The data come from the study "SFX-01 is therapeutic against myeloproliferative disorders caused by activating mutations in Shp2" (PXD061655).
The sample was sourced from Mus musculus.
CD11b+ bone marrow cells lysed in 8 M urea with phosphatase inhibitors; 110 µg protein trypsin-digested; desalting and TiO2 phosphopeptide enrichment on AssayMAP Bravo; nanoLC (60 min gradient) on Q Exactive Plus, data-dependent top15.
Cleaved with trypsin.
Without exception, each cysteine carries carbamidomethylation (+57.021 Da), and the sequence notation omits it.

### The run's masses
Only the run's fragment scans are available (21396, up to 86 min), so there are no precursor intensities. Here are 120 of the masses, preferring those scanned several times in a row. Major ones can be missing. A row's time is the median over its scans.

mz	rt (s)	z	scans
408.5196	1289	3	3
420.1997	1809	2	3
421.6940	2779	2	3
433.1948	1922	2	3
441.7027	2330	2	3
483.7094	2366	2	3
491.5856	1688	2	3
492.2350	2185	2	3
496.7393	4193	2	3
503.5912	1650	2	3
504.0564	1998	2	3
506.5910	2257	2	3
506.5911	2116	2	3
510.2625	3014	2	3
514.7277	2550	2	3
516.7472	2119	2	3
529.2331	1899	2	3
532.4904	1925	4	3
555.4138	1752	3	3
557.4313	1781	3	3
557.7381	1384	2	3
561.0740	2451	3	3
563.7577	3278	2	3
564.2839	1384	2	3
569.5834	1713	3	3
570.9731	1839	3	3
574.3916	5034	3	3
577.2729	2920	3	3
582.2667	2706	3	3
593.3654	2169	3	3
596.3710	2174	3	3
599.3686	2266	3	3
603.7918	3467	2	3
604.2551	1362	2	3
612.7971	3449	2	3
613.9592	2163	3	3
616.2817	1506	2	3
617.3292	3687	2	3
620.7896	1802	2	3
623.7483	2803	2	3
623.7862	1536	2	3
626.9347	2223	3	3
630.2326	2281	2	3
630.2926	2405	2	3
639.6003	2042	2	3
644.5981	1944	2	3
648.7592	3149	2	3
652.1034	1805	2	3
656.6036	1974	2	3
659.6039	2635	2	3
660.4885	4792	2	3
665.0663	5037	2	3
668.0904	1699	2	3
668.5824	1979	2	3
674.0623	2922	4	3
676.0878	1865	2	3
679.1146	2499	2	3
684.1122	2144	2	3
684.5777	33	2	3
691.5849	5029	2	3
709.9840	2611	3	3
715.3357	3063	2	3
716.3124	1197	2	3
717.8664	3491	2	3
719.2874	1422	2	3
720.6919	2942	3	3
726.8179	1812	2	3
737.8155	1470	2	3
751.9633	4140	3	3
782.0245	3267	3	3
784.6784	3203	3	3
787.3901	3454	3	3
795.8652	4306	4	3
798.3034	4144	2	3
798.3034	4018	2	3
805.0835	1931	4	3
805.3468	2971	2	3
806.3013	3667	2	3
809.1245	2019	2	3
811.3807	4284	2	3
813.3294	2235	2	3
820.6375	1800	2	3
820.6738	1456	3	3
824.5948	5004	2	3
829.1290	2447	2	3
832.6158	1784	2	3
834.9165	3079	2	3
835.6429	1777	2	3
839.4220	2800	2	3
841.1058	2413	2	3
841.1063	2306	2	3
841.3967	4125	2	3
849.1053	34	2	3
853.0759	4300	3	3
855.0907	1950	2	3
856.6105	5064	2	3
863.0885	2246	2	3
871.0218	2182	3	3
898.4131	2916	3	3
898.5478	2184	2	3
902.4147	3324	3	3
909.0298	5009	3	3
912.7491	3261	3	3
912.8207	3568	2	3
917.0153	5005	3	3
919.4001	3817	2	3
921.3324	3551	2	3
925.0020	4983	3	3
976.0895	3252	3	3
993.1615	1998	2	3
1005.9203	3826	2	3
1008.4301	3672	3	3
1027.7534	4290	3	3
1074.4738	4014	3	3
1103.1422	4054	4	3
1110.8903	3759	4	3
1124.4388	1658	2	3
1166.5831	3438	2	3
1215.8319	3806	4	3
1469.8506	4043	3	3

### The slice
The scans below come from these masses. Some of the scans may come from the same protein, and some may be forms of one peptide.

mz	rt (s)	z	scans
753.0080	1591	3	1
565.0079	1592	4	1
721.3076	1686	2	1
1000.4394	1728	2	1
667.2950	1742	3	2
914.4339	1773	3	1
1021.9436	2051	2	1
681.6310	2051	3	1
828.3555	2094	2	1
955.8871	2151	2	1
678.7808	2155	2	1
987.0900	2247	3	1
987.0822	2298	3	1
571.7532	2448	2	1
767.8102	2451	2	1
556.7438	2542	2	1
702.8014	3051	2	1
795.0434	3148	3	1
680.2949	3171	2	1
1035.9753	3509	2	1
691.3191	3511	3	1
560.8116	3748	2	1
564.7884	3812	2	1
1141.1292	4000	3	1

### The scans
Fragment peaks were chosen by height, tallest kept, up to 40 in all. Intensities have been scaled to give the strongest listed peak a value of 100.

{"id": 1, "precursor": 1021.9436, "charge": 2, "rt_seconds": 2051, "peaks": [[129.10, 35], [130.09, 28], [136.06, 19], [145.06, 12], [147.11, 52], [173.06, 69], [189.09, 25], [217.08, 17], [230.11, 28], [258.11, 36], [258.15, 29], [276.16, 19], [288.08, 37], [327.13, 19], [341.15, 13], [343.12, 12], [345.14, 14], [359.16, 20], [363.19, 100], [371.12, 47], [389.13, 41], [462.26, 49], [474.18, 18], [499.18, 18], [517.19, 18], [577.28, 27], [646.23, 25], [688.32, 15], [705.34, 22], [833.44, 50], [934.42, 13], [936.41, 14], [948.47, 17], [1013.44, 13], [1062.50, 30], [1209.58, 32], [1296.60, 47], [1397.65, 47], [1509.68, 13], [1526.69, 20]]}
Marked peaks:
m/z 129.10: y1-H2O
m/z 130.09: y1-NH3
m/z 145.06: a1
m/z 147.11: y1
m/z 173.06: b1
m/z 189.09: int TS
m/z 217.08: int DT
m/z 230.11: int TQ
m/z 258.11: int QE
m/z 258.15: y2-H2O
m/z 276.16: y2
m/z 288.08: b2
m/z 327.13: int DTQ-H2O
m/z 341.15: int TQE-H2O
m/z 345.14: int DTQ
m/z 359.16: int TQE
m/z 363.19: y3
m/z 371.12: b3-H2O
m/z 389.13: b3
m/z 462.26: y4
m/z 474.18: int DTQE
m/z 499.18: b4-H2O
m/z 517.19: b4
m/z 577.28: y5
m/z 646.23: b5
m/z 688.32: y6-NH3
m/z 705.34: y6
m/z 833.44: y7
m/z 948.47: y8
m/z 1013.44: prec-NH3 2+
m/z 1062.50: y9
m/z 1209.58: y10
m/z 1296.60: y11
m/z 1397.65: y12
m/z 1509.68: y13-NH3
m/z 1526.69: y13
Candidate: (carb)-EDTQETSFNDKQDVSEK
Match confidence: strong, 90%
Alternatives: none
Protein: Neutrophilic granule protein (Ngp, O08692)

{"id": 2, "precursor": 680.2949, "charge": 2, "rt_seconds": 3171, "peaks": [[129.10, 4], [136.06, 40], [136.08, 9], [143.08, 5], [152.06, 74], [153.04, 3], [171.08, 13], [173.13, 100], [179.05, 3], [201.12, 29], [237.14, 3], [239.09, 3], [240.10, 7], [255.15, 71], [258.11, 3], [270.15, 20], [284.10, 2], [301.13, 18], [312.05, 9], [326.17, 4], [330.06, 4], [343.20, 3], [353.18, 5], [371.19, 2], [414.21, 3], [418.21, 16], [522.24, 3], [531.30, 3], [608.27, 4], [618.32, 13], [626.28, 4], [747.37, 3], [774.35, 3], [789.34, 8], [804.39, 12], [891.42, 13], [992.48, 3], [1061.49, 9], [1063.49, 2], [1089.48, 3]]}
Marked peaks:
m/z 136.08: immonium Y
m/z 173.13: a2
m/z 201.12: b2
m/z 237.14: y2-H2O
m/z 255.15: y2
m/z 270.15: b3-H3PO4
m/z 301.13: int YH
m/z 371.19: b4-H3PO4
m/z 418.21: y3
m/z 531.30: y4
m/z 618.32: y5
m/z 747.37: y6
m/z 804.39: y7
m/z 891.42: y8
m/z 992.48: y9
m/z 1061.49: y10-H3PO4
Candidate: SLS(ph)TSGESLYHV
Match confidence: strong, 95%
Alternatives: none
Protein: DnaJ homolog subfamily C member 5 (Dnajc5, P60904)

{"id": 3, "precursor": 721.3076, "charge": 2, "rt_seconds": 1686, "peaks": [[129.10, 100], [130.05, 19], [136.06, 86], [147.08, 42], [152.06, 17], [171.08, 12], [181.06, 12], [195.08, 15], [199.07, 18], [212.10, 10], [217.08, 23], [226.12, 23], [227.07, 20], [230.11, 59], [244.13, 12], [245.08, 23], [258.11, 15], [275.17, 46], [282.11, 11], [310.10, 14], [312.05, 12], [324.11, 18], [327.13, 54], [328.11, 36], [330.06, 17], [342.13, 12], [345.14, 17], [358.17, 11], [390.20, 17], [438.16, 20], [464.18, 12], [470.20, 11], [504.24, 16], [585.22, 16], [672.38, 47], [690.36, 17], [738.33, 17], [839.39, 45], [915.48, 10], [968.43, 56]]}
Marked peaks:
m/z 130.05: y1-NH3
m/z 147.08: y1
m/z 217.08: a2
m/z 227.07: b2-H2O
m/z 245.08: b2
m/z 275.17: y2
m/z 327.13: int DTQ-H2O
m/z 328.11: b3-H2O
m/z 345.14: int DTQ
m/z 358.17: int NDK
m/z 390.20: y3
m/z 464.18: int SFND
m/z 504.24: y4
m/z 585.22: b5-H2O
m/z 738.33: y6
m/z 839.39: y7
m/z 968.43: y8
Candidate: EDTQETSFNDKQ
Match confidence: very strong, 99%
Alternatives: none
Protein: Neutrophilic granule protein (Ngp, O08692)

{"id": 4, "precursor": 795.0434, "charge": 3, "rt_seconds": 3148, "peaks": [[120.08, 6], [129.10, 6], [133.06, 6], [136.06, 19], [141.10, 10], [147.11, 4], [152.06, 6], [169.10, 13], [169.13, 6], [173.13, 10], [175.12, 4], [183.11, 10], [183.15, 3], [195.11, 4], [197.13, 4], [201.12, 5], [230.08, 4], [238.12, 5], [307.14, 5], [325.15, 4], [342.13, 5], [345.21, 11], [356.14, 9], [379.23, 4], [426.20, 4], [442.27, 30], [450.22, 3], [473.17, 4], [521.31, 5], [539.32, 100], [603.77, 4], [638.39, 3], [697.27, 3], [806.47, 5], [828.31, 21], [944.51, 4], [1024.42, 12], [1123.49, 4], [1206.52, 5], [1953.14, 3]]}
Marked peaks:
m/z 129.10: y1-H2O
m/z 141.10: int PA-CO
m/z 147.11: y1
m/z 169.10: int PA
m/z 169.13: int PV-CO
m/z 173.13: int VT-CO
m/z 183.11: int VT-H2O
m/z 195.11: int PP
m/z 197.13: int PV
m/z 201.12: int VT
m/z 342.13: int PDE
m/z 345.21: y3
m/z 356.14: int EPE
m/z 442.27: y4
m/z 473.17: b4
m/z 521.31: y5-H2O
m/z 539.32: y5
m/z 638.39: y6
m/z 697.27: int PDEPEE
m/z 806.47: y8
m/z 828.31: b7
m/z 1024.42: b9
m/z 1123.49: b10
m/z 1206.52: b11-H2O
Candidate: MPDEPEEPVVTVSS(ph)PAVPPPTK
Match confidence: weak, 55%
Alternatives: MPDEPEEPVVTVS(ph)SPAVPPPTK, very weak, 20%; MPDEPEEPVVT(ph)VSSPAVPPPTK, very weak, 10%
Protein: Bromodomain-containing protein 4 (Brd4, Q9ESU6)

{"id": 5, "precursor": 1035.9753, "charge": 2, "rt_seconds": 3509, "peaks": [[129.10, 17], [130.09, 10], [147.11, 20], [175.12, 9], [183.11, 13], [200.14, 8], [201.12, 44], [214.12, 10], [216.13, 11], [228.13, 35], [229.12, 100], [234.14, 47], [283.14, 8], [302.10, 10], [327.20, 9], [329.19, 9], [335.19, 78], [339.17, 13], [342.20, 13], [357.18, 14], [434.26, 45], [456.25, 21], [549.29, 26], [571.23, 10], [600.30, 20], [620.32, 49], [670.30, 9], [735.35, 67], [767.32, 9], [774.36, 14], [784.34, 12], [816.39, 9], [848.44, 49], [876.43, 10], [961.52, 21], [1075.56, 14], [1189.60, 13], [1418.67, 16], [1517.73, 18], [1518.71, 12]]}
Marked peaks:
m/z 129.10: y1-H2O
m/z 130.09: y1-NH3
m/z 147.11: y1
m/z 200.14: int LN-CO
m/z 201.12: a2
m/z 214.12: int NV
m/z 216.13: y2-H2O
m/z 228.13: int LN
m/z 229.12: b2
m/z 234.14: y2
m/z 302.10: int DAD
m/z 327.20: int LNV
m/z 335.19: y3
m/z 339.17: int ELN-H2O
m/z 342.20: b3
m/z 357.18: int ELN
m/z 434.26: y4
m/z 456.25: b4
m/z 549.29: y5
m/z 620.32: y6
m/z 735.35: y7
m/z 816.39: y15-H3PO4 2+
m/z 848.44: y8
m/z 961.52: y9
m/z 1075.56: y10
m/z 1189.60: y11
m/z 1517.73: y14-H3PO4
Candidate: VELNVS(ph)CNNLLDADVTSK
Match confidence: very strong, 99%
Alternatives: none
Protein: Copine-3 (Cpne3, Q8BT60)

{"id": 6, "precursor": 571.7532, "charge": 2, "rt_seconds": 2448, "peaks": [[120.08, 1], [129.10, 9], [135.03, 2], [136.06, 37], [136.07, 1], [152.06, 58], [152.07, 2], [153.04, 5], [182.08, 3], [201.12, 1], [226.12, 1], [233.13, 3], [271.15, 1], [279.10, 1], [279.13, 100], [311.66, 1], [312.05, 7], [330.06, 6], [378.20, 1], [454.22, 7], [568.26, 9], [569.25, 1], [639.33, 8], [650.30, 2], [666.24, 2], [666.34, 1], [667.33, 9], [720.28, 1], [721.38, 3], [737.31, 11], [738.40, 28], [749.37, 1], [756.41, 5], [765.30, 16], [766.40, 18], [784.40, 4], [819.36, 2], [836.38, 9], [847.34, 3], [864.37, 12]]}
Marked peaks:
m/z 182.08: y1
m/z 271.15: b2
m/z 279.13: y2
m/z 378.20: y3
m/z 454.22: b4-H3PO4
m/z 568.26: b5-H3PO4
m/z 666.24: b5
m/z 667.33: b6-H3PO4
m/z 737.31: a6
m/z 765.30: b6
m/z 766.40: b7-H3PO4
m/z 836.38: a7
m/z 847.34: b7-NH3
m/z 864.37: b7
Candidate: NRNS(ph)NVVPY
Match confidence: very strong, 99%
Alternatives: none
Protein: Receptor-type tyrosine-protein phosphatase C (Ptprc, P06800)

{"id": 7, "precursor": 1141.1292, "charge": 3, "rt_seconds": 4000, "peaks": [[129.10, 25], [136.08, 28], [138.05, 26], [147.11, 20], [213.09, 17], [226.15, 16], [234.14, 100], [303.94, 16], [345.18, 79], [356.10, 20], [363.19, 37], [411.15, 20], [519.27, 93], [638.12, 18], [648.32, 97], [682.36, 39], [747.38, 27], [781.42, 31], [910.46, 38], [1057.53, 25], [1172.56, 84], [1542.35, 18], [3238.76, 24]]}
Marked peaks:
m/z 129.10: y1-H2O
m/z 136.08: immonium Y
m/z 147.11: y1
m/z 234.14: y2
m/z 345.18: y3-H2O
m/z 363.19: y3
m/z 519.27: y5
m/z 648.32: y6
m/z 682.36: b6
m/z 747.38: y7
m/z 781.42: b7
m/z 910.46: b8
m/z 1057.53: b9
m/z 1172.56: b10
Candidate: IREPGEVEFDIEEDYT(ph)T(ph)DEDMVEGVESK selected as M+1
Match confidence: very weak, 35%
Alternatives: IREPGEVEFDIEEDY(ph)TT(ph)DEDMVEGVESK selected as M+1, very weak, 30%; IREPGEVEFDIEEDY(ph)T(ph)TDEDMVEGVESK selected as M+1, very weak, 25%
Protein: Histone lysine demethylase PHF8 (Phf8, Q80TJ7)

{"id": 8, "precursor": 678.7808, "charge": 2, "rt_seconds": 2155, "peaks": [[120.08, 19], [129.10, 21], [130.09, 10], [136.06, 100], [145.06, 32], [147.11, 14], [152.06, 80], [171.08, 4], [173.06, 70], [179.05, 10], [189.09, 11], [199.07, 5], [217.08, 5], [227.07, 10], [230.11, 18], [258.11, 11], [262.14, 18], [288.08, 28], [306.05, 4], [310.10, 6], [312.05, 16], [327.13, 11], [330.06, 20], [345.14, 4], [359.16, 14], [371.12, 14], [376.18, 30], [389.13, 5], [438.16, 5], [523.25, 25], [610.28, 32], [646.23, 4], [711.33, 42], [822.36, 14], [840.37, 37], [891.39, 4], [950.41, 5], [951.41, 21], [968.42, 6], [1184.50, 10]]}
Relative to scan 1, this peptide measures about 686.33 Da lighter. Shared peaks include that scan's b1, b2, b3, b5 and y1. Shifted by that mass: scan 1's y8 to 262.14 (y2 here), y9 to 376.18 (y3 here), y10 to 523.25 (y4 here), y11 to 610.28 (y5 here), y12 to 711.33 (y6 here).
Marked peaks:
m/z 120.08: immonium F
m/z 129.10: y1-H2O
m/z 130.09: y1-NH3
m/z 145.06: a1
m/z 147.11: y1
m/z 171.08: int TS-H2O
m/z 173.06: b1
m/z 189.09: int TS
m/z 199.07: int DT-H2O
m/z 217.08: int DT
m/z 230.11: int TQ
m/z 258.11: int QE
m/z 262.14: y2
m/z 288.08: b2
m/z 327.13: int DTQ-H2O
m/z 345.14: int DTQ
m/z 359.16: y3-NH3
m/z 371.12: b3-H2O
m/z 376.18: y3
m/z 389.13: b3
m/z 523.25: y4
m/z 610.28: y5
m/z 646.23: b5
m/z 711.33: y6
m/z 822.36: y7-H2O
m/z 840.37: y7
m/z 950.41: y8-H2O
m/z 951.41: y8-NH3
m/z 968.42: y8
m/z 1184.50: y10
Candidate: (carb)-EDTQETSFNDK
Match confidence: strong, 90%
Alternatives: none
Protein: Neutrophilic granule protein (Ngp, O08692)

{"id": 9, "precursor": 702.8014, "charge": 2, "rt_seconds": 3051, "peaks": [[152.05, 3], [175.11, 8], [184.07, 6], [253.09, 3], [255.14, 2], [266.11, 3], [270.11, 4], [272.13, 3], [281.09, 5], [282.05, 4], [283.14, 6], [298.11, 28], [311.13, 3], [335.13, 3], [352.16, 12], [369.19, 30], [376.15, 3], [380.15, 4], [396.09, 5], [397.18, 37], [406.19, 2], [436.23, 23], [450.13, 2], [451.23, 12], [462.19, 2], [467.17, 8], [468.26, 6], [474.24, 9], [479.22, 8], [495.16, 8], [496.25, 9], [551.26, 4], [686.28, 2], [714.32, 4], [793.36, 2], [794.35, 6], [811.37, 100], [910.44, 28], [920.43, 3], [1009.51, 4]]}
Marked peaks:
m/z 272.13: y2-NH3
m/z 282.05: b2
m/z 298.11: b3-H3PO4
m/z 376.15: int PYD
m/z 396.09: b3
m/z 397.18: b4-H3PO4
m/z 406.19: y6 2+
m/z 436.23: y3
m/z 467.17: a4
m/z 495.16: b4
m/z 496.25: b5-H3PO4
m/z 551.26: y4
m/z 714.32: y5
m/z 793.36: y6-H2O
m/z 794.35: y6-NH3
m/z 811.37: y6
m/z 910.44: y7
m/z 1009.51: y8
Candidate: NS(ph)NVVPYDFNR
Match confidence: very strong, 99%
Alternatives: none
Protein: Receptor-type tyrosine-protein phosphatase C (Ptprc, P06800)

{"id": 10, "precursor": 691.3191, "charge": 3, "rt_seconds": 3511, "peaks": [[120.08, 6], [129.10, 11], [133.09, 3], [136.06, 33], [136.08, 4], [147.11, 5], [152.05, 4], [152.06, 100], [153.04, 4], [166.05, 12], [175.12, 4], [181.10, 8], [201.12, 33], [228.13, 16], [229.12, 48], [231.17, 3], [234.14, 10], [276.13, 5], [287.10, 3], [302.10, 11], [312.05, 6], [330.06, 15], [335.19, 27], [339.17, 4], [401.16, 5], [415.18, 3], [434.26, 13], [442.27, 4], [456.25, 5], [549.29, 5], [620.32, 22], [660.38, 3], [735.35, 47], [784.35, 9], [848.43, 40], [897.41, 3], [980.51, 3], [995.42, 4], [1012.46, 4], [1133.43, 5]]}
Marked peaks:
m/z 129.10: y1-H2O
m/z 147.11: y1
m/z 201.12: a2
m/z 228.13: int LN
m/z 229.12: b2
m/z 234.14: y2
m/z 302.10: int DAD
m/z 335.19: y3
m/z 401.16: int DADV
m/z 415.18: int LDAD
m/z 434.26: y4
m/z 456.25: b4
m/z 549.29: y5
m/z 620.32: y6
m/z 735.35: y7
m/z 848.43: y8
m/z 1012.46: b9-H3PO4
Candidate: VELNVS(ph)CNNLLDADVTSK selected as M+1
Match confidence: very strong, 99%
Alternatives: none
Protein: Copine-3 (Cpne3, Q8BT60)

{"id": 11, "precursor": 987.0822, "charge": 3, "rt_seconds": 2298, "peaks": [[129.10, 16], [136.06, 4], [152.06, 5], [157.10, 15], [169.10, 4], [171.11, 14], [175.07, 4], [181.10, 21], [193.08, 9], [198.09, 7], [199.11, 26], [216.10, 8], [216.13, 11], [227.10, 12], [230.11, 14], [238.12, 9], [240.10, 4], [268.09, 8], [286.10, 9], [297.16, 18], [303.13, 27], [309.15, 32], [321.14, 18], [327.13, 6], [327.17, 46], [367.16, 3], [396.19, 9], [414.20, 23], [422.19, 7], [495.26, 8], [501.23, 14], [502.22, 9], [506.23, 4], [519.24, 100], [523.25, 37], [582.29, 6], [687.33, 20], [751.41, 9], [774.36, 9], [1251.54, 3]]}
Marked peaks:
m/z 129.10: a2
m/z 157.10: b2
m/z 169.10: int PA
m/z 171.11: int TP-CO
m/z 175.07: y2-H2O
m/z 181.10: int TP-H2O
m/z 193.08: y2
m/z 198.09: int TN-H2O
m/z 199.11: int TP
m/z 216.10: int TN
m/z 227.10: int PE
m/z 230.11: int TQ
m/z 297.16: b4-H2O
m/z 303.13: y3-H2O
m/z 309.15: int PTQ-H2O
m/z 321.14: y3
m/z 327.17: int PTQ
m/z 414.20: int PTQS
m/z 422.19: y4
m/z 495.26: int PAPTQ
m/z 501.23: y5-H2O
m/z 502.22: y5-NH3
m/z 506.23: int PEHAA
m/z 519.24: y5
m/z 523.25: b6-H2O
m/z 582.29: int PAPTQS
m/z 687.33: y7
m/z 774.36: y8
m/z 1251.54: b13-H2O
Candidate: GVGTPEPTNSAEEPEHAAN(deam)GS(ph)ASPAPTQSS selected as M+1
Match confidence: weak, 55%
Alternatives: none
Protein: Receptor-type tyrosine-protein phosphatase C (Ptprc, P06800), if the peptide is right

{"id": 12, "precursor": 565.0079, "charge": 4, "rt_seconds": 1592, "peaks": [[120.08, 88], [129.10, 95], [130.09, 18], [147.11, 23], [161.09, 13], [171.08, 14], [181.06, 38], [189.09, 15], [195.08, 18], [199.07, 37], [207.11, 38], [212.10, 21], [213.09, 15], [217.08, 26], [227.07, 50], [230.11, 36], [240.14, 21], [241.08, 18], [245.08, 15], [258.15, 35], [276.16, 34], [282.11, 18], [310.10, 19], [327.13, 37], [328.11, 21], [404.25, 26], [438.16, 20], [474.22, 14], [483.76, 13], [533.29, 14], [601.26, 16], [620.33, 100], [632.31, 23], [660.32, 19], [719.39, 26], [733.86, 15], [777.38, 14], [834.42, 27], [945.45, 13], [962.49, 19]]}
Marked peaks:
m/z 120.08: immonium F
m/z 129.10: y1-H2O
m/z 130.09: y1-NH3
m/z 147.11: y1
m/z 161.09: int TS-CO
m/z 171.08: int TS-H2O
m/z 189.09: int TS
m/z 212.10: int TQ-H2O
m/z 217.08: a2
m/z 227.07: b2-H2O
m/z 230.11: int TQ
m/z 245.08: b2
m/z 258.15: y2-H2O
m/z 276.16: y2
m/z 328.11: b3-H2O
m/z 404.25: y3
m/z 474.22: int SEKE
m/z 533.29: y4
m/z 620.33: y5
m/z 660.32: y11 2+
m/z 719.39: y6
m/z 733.86: y12 2+
m/z 777.38: y13 2+
m/z 834.42: y7
m/z 945.45: y8-NH3
m/z 962.49: y8
Candidate: EDTQETSFNDKQDVSEKEK
Match confidence: very strong, 99%
Alternatives: none
Protein: Neutrophilic granule protein (Ngp, O08692)

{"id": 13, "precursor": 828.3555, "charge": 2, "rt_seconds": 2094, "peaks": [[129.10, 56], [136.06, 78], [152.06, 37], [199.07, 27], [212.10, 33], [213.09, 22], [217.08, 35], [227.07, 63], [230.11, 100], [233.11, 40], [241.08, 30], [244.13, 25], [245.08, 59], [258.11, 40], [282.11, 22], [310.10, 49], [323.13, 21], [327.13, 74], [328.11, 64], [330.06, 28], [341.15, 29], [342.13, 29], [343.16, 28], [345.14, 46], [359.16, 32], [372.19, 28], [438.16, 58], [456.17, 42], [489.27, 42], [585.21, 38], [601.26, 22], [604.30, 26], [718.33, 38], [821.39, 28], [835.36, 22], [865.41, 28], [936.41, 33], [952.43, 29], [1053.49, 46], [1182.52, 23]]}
Relative to scan 3, this peptide measures about 214.10 Da heavier. Shared peaks include scan 3's b2. Shifted by that mass: that scan's y2 to 489.27 (y4 here), y3 to 604.30 (y5 here), y4 to 718.33 (y6 here), y6 to 952.43 (y8 here), y7 to 1053.49 (y9 here).
Marked peaks:
m/z 217.08: a2
m/z 227.07: b2-H2O
m/z 233.11: y2
m/z 245.08: b2
m/z 327.13: int DTQ-H2O
m/z 328.11: b3-H2O
m/z 341.15: int TQE-H2O
m/z 343.16: y3-H2O
m/z 345.14: int DTQ
m/z 359.16: int TQE
m/z 372.19: int DKQ
m/z 456.17: b4-H2O
m/z 489.27: y4
m/z 585.21: b5-H2O
m/z 604.30: y5
m/z 718.33: y6
m/z 865.41: y7
m/z 952.43: y8
m/z 1053.49: y9
m/z 1182.52: y10
Candidate: EDTQETSFNDKQDV
Match confidence: very strong, 99%
Alternatives: none
Protein: Neutrophilic granule protein (Ngp, O08692)

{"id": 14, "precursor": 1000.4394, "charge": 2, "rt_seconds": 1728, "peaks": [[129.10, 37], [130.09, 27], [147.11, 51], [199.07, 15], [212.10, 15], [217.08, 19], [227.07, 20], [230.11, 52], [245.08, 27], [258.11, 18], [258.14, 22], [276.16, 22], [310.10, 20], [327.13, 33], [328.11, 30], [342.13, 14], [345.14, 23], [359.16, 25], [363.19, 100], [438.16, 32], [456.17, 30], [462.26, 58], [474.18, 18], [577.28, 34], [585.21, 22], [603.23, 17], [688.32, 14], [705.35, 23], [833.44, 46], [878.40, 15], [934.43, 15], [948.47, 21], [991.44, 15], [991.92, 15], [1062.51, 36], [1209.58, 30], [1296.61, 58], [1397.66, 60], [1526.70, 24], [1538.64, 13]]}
Compared with scan 1, the neutral mass is about 43.01 Da lighter. Shared peaks include scan 1's y6, y7, y8, y9, y10, y11, y12 and y13. Shifted by that mass: that scan's b2 to 245.08, b4 to 474.18, b5 to 603.23.
Marked peaks:
m/z 129.10: y1-H2O
m/z 130.09: y1-NH3
m/z 147.11: y1
m/z 212.10: int TQ-H2O
m/z 217.08: a2
m/z 227.07: b2-H2O
m/z 230.11: int TQ
m/z 245.08: b2
m/z 258.11: int QE
m/z 258.14: y2-H2O
m/z 276.16: y2
m/z 327.13: int DTQ-H2O
m/z 328.11: b3-H2O
m/z 345.14: int DTQ
m/z 359.16: int TQE
m/z 363.19: y3
m/z 456.17: b4-H2O
m/z 462.26: y4
m/z 474.18: b4
m/z 577.28: y5
m/z 585.21: b5-H2O
m/z 603.23: b5
m/z 688.32: y6-NH3
m/z 705.35: y6
m/z 833.44: y7
m/z 878.40: y15 2+
m/z 948.47: y8
m/z 991.44: prec-H2O 2+
m/z 991.92: prec-NH3 2+
m/z 1062.51: y9
m/z 1209.58: y10
m/z 1296.61: y11
m/z 1397.66: y12
m/z 1526.70: y13
m/z 1538.64: b13
Candidate: EDTQETSFNDKQDVSEK
Match confidence: very strong, 99%
Alternatives: none
Protein: Neutrophilic granule protein (Ngp, O08692)

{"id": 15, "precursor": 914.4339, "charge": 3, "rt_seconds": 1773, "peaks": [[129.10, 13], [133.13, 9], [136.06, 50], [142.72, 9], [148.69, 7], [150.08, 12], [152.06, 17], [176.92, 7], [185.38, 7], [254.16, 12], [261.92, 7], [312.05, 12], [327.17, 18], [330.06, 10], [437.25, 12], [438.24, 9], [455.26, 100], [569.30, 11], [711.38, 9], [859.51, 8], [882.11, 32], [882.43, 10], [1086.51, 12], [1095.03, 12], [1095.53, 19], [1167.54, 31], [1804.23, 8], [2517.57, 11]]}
Marked peaks:
m/z 129.10: y1-H2O
m/z 254.16: b2
m/z 437.25: y4-H2O
m/z 438.24: y4-NH3
m/z 455.26: y4
m/z 569.30: y5
m/z 882.43: b7
m/z 1095.03: b19-H3PO4 2+
m/z 1095.53: b19-H3PO4 2+ isotope
m/z 1167.54: b10-H3PO4
Candidate: RPNKQEESES(ph)PVDRPLTENPPNK
Match confidence: weak, 45%
Alternatives: RPNKQEES(ph)ESPVDRPLTENPPNK, very weak, 10%
Protein: SRSF protein kinase 1 (Srpk1, O70551), if the peptide is right

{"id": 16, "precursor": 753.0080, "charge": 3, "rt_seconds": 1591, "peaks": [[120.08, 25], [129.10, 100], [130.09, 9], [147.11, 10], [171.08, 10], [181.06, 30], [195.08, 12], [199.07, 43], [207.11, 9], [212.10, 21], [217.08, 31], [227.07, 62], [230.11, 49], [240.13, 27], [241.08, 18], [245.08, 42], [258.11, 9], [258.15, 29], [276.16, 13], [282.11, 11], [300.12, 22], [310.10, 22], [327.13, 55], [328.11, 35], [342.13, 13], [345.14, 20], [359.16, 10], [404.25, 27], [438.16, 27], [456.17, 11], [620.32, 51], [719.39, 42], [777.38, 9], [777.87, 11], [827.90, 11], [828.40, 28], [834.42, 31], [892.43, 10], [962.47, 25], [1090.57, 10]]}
Same neutral mass as scan 12, at another charge and at about the same time. The peaks in common include that scan's y1, y2, y3, y5, y6, y7, y8 and y13 2+.
Marked peaks:
m/z 120.08: immonium F
m/z 129.10: y1-H2O
m/z 130.09: y1-NH3
m/z 147.11: y1
m/z 212.10: int TQ-H2O
m/z 217.08: a2
m/z 227.07: b2-H2O
m/z 230.11: int TQ
m/z 245.08: b2
m/z 258.11: int QE
m/z 258.15: y2-H2O
m/z 276.16: y2
m/z 327.13: int DTQ-H2O
m/z 328.11: b3-H2O
m/z 345.14: int DTQ
m/z 359.16: int TQE
m/z 404.25: y3
m/z 456.17: b4-H2O
m/z 620.32: y5
m/z 719.39: y6
m/z 777.38: y13 2+
m/z 777.87: y13 2+ isotope
m/z 827.90: y14 2+
m/z 834.42: y7
m/z 892.43: y15 2+
m/z 962.47: y8
m/z 1090.57: y9
Candidate: EDTQETSFNDKQDVSEKEK
Match confidence: very strong, 99%
Alternatives: none
Protein: Neutrophilic granule protein (Ngp, O08692)

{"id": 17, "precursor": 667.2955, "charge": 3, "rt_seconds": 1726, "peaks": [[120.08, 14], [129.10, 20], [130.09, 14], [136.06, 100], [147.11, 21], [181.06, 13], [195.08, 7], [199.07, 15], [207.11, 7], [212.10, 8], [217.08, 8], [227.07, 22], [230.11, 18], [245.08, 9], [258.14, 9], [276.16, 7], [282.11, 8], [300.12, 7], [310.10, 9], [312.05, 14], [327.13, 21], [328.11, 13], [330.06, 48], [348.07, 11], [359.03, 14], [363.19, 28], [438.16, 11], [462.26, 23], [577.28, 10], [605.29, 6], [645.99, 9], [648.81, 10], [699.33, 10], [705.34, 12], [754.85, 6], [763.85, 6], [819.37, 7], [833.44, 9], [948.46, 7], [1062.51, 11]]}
The same neutral mass as scan 14, in a different charge state and at about the same time. Shared peaks include that scan's y2, y3, y4, y5, y6, y7, y8 and y9.
Marked peaks:
m/z 120.08: immonium F
m/z 129.10: y1-H2O
m/z 130.09: y1-NH3
m/z 147.11: y1
m/z 212.10: int TQ-H2O
m/z 217.08: a2
m/z 227.07: b2-H2O
m/z 230.11: int TQ
m/z 245.08: b2
m/z 258.14: y2-H2O
m/z 276.16: y2
m/z 328.11: b3-H2O
m/z 363.19: y3
m/z 462.26: y4
m/z 577.28: y5
m/z 605.29: y10 2+
m/z 648.81: y11 2+
m/z 699.33: y12 2+
m/z 705.34: y6
m/z 754.85: y13-H2O 2+
m/z 763.85: y13 2+
m/z 819.37: y14-NH3 2+
m/z 833.44: y7
m/z 948.46: y8
m/z 1062.51: y9
Candidate: EDTQETSFNDKQDVSEK
Match confidence: very strong, 99%
Alternatives: none
Protein: Neutrophilic granule protein (Ngp, O08692)

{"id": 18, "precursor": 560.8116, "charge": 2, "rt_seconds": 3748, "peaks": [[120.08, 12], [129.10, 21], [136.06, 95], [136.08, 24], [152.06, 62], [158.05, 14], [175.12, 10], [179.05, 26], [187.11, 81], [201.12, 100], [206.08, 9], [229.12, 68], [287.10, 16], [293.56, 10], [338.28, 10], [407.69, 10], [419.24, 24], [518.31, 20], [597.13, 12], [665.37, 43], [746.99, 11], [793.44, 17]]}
Marked peaks:
m/z 120.08: immonium F
m/z 175.12: y1
m/z 201.12: a2
m/z 229.12: b2
m/z 419.24: y3
m/z 518.31: y4
m/z 665.37: y5
m/z 793.44: y6
Candidate: DIVQFVPFR
Match confidence: very strong, 98%
Alternatives: none
Protein: Copine-3 (Cpne3, Q8BT60) (or a close relative)

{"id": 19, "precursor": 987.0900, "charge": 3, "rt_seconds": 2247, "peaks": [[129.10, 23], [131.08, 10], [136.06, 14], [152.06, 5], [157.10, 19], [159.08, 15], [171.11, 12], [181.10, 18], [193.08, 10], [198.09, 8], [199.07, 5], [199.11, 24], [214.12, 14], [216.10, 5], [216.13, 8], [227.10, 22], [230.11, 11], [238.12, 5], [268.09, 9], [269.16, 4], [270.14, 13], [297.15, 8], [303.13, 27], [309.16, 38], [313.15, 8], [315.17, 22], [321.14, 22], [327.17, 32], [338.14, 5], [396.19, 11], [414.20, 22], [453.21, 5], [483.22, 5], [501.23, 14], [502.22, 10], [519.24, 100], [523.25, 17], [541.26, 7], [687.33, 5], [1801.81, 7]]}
Marked peaks:
m/z 129.10: a2
m/z 131.08: int GT-CO
m/z 157.10: b2
m/z 159.08: int GT
m/z 171.11: int TP-CO
m/z 181.10: int TP-H2O
m/z 193.08: y2
m/z 198.09: int TN-H2O
m/z 199.11: int TP
m/z 214.12: b3
m/z 216.10: int TN
m/z 227.10: int PE
m/z 230.11: int TQ
m/z 270.14: int APT
m/z 297.15: b4-H2O
m/z 303.13: y3-H2O
m/z 309.16: int PTQ-H2O
m/z 313.15: int PTN
m/z 315.17: b4
m/z 321.14: y3
m/z 327.17: int PTQ
m/z 414.20: int PTQS
m/z 501.23: y5-H2O
m/z 502.22: y5-NH3
m/z 519.24: y5
m/z 523.25: b6-H2O
m/z 541.26: b6
m/z 687.33: y7
Candidate: GVGTPEPTNSAEEPEHAANGSAS(ph)PAPTQSS selected as M+2
Match confidence: moderate, 70%
Alternatives: GVGTPEPTNSAEEPEHAANGS(ph)ASPAPTQSS selected as M+2, very weak, 10%; GVGTPEPTNS(ph)AEEPEHAANGSASPAPTQSS selected as M+2, very weak, 5%
Protein: Receptor-type tyrosine-protein phosphatase C (Ptprc, P06800)

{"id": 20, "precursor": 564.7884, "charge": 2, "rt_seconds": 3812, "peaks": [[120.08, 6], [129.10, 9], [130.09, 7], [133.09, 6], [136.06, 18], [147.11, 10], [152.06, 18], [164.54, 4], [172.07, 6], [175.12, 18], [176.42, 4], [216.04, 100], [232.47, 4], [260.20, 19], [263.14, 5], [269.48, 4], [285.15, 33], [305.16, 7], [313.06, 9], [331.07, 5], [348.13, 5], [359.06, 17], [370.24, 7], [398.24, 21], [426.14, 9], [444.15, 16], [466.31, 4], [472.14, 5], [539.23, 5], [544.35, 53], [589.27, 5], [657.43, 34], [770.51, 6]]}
Marked peaks:
m/z 129.10: y1-H2O
m/z 130.09: y1-NH3
m/z 147.11: y1
m/z 172.07: int GN
m/z 216.04: a1
m/z 260.20: y2
m/z 285.15: int IGN
m/z 331.07: a2
m/z 359.06: b2
m/z 398.24: int IIGN
m/z 444.15: a3
m/z 472.14: b3
m/z 544.35: y5
m/z 657.43: y6
m/z 770.51: y7
Candidate: Y(ph)DIIGNILK
Match confidence: very strong, 99%
Alternatives: none
Protein: Neutrophilic granule protein (Ngp, O08692)

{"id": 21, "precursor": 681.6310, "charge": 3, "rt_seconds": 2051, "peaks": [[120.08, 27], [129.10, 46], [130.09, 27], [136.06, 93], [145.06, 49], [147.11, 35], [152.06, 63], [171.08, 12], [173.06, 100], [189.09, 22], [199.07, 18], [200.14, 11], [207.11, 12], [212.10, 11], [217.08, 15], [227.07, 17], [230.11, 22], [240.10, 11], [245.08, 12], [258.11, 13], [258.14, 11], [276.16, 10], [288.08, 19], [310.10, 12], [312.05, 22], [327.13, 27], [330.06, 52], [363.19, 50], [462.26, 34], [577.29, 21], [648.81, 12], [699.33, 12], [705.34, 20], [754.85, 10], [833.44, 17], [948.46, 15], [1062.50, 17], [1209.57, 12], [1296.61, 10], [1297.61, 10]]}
The same neutral mass as scan 1, at another charge and at about the same time. Shared peaks include scan 1's y4, y5, y6, y7, y8, y9, y10 and y11.
Marked peaks:
m/z 120.08: immonium F
m/z 129.10: y1-H2O
m/z 130.09: y1-NH3
m/z 145.06: a1
m/z 147.11: y1
m/z 171.08: int TS-H2O
m/z 173.06: b1
m/z 189.09: int TS
m/z 199.07: int DT-H2O
m/z 212.10: int TQ-H2O
m/z 217.08: int DT
m/z 230.11: int TQ
m/z 240.10: int QE-H2O
m/z 258.11: int QE
m/z 258.14: y2-H2O
m/z 276.16: y2
m/z 288.08: b2
m/z 363.19: y3
m/z 462.26: y4
m/z 577.29: y5
m/z 648.81: y11 2+
m/z 699.33: y12 2+
m/z 705.34: y6
m/z 754.85: y13-H2O 2+
m/z 833.44: y7
m/z 948.46: y8
m/z 1062.50: y9
m/z 1209.57: y10
m/z 1296.61: y11
m/z 1297.61: y11 isotope
Candidate: (carb)-EDTQETSFNDKQDVSEK
Match confidence: moderate, 80%
Alternatives: none
Protein: Neutrophilic granule protein (Ngp, O08692), if the peptide is right

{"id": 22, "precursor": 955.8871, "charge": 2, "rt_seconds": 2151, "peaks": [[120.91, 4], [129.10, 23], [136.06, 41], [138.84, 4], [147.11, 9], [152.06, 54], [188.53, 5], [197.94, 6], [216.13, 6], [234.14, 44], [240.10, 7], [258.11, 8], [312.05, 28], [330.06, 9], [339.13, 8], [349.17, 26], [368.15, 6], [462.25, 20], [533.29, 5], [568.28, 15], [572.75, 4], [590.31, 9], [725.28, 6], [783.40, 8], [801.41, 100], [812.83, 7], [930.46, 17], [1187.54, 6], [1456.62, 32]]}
Marked peaks:
m/z 129.10: y1-H2O
m/z 147.11: y1
m/z 216.13: y2-H2O
m/z 234.14: y2
m/z 240.10: int EQ-H2O
m/z 258.11: int EQ
m/z 349.17: y3
m/z 462.25: y4
m/z 533.29: y5
m/z 590.31: y6
m/z 783.40: y8-H2O
m/z 801.41: y8
m/z 930.46: y9
Candidate: ADT(ph)PSGDEQEPNGALDSK
Match confidence: weak, 60%
Alternatives: ADTPS(ph)GDEQEPNGALDSK, weak, 40%
Protein: SRSF protein kinase 1 (Srpk1, O70551)

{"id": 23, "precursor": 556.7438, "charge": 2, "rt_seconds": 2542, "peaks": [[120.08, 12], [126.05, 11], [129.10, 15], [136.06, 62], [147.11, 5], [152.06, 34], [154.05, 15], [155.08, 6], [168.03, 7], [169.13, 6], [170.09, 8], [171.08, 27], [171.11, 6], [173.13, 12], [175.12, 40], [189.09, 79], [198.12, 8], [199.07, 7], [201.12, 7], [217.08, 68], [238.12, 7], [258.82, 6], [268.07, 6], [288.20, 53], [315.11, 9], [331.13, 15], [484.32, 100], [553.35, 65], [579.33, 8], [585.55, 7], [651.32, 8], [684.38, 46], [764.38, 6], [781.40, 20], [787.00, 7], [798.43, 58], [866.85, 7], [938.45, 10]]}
Marked peaks:
m/z 175.12: y1
m/z 189.09: a2
m/z 199.07: b2-H2O
m/z 217.08: b2
m/z 288.20: y2
m/z 331.13: b3
m/z 484.32: y4
m/z 553.35: y5-H3PO4
m/z 651.32: y5
m/z 684.38: y6-H3PO4
m/z 798.43: y7-H3PO4
Candidate: SENMS(ph)PVLR
Match confidence: very strong, 99%
Alternatives: none
Protein: FAS-associated death domain protein (Fadd, Q61160)

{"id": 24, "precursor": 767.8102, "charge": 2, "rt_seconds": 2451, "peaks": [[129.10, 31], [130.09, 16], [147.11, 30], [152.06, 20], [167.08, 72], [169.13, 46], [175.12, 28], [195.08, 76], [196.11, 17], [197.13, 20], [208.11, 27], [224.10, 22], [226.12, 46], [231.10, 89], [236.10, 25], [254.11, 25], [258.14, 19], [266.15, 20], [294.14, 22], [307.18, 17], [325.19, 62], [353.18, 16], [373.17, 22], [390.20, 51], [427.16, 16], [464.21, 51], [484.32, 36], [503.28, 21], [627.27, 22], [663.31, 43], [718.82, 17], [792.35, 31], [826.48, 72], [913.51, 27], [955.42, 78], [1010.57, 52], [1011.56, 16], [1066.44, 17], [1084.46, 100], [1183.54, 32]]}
Marked peaks:
m/z 129.10: y1-H2O
m/z 130.09: y1-NH3
m/z 147.11: y1
m/z 254.11: b3-H3PO4
m/z 258.14: y2-H2O
m/z 353.18: b4-H3PO4
m/z 373.17: y3-NH3
m/z 390.20: y3
m/z 503.28: y4
m/z 663.31: y5
m/z 718.82: prec-H3PO4 2+
m/z 792.35: y6
m/z 955.42: y7
m/z 1066.44: y8-H2O
m/z 1084.46: y8
m/z 1183.54: y9
Candidate: SS(ph)PVEYECINEK
Match confidence: strong, 85%
Alternatives: S(ph)SPVEYECINEK, very weak, 10%
Protein: Copine-3 (Cpne3, Q8BT60)

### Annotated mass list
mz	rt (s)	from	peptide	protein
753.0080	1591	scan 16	EDTQETSFNDKQDVSEKEK	Ngp
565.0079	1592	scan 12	EDTQETSFNDKQDVSEKEK	Ngp
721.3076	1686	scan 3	EDTQETSFNDKQ	Ngp
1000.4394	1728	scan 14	EDTQETSFNDKQDVSEK	Ngp
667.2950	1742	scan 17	EDTQETSFNDKQDVSEK	Ngp
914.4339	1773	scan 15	RPNKQEESES(ph)PVDRPLTENPPNK (only a guess)	Srpk1, if the peptide is right
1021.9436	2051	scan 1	(carb)-EDTQETSFNDKQDVSEK	Ngp
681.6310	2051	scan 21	(carb)-EDTQETSFNDKQDVSEK (uncertain)	Ngp, if the peptide is right
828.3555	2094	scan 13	EDTQETSFNDKQDV	Ngp
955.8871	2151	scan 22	ADT(ph)PSGDEQEPNGALDSK (site uncertain)	Srpk1
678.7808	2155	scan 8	(carb)-EDTQETSFNDK	Ngp
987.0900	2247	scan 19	GVGTPEPTNSAEEPEHAANGSAS(ph)PAPTQSS selected as M+2 (site uncertain)	Ptprc
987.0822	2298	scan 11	GVGTPEPTNSAEEPEHAAN(deam)GS(ph)ASPAPTQSS selected as M+1 (uncertain)	Ptprc, if the peptide is right
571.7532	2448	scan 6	NRNS(ph)NVVPY	Ptprc
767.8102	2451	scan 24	SS(ph)PVEYECINEK (site uncertain)	Cpne3
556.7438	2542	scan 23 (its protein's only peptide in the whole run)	SENMS(ph)PVLR	Fadd (rests on one peptide)
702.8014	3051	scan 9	NS(ph)NVVPYDFNR	Ptprc
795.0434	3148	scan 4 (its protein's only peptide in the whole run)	MPDEPEEPVVTVSS(ph)PAVPPPTK (site uncertain)	Brd4 (rests on one peptide)
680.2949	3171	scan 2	SLS(ph)TSGESLYHV	Dnajc5
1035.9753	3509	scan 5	VELNVS(ph)CNNLLDADVTSK	Cpne3
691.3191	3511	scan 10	VELNVS(ph)CNNLLDADVTSK selected as M+1	Cpne3
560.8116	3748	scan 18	DIVQFVPFR	Cpne3 (or a close relative)
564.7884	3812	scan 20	Y(ph)DIIGNILK	Ngp
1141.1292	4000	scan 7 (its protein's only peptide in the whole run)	IREPGEVEFDIEEDYT(ph)T(ph)DEDMVEGVESK selected as M+1 (site uncertain)	Phf8 (rests on one peptide)

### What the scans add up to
- Scans 1, 3, 8, 12, 13, 14, 16, 17 and 20: 6 peptides of Neutrophilic granule protein (Ngp, O08692). These scans cover residues 122-140 and 157-165 of its 167 residues. Scan 21 may belong here too.
- Scans 5, 10, 18 and 24: 3 peptides of Copine-3 (Cpne3, Q8BT60). These scans cover residues 9-26, 242-253 and 485-493 of its 533 residues. 1 of the peptides could also come from a close relative.
- Scans 6, 9 and 19: 3 peptides of Receptor-type tyrosine-protein phosphatase C (Ptprc, P06800). These scans cover residues 961-973 and 1264-1293 of its 1293 residues. Scan 11 may belong here too.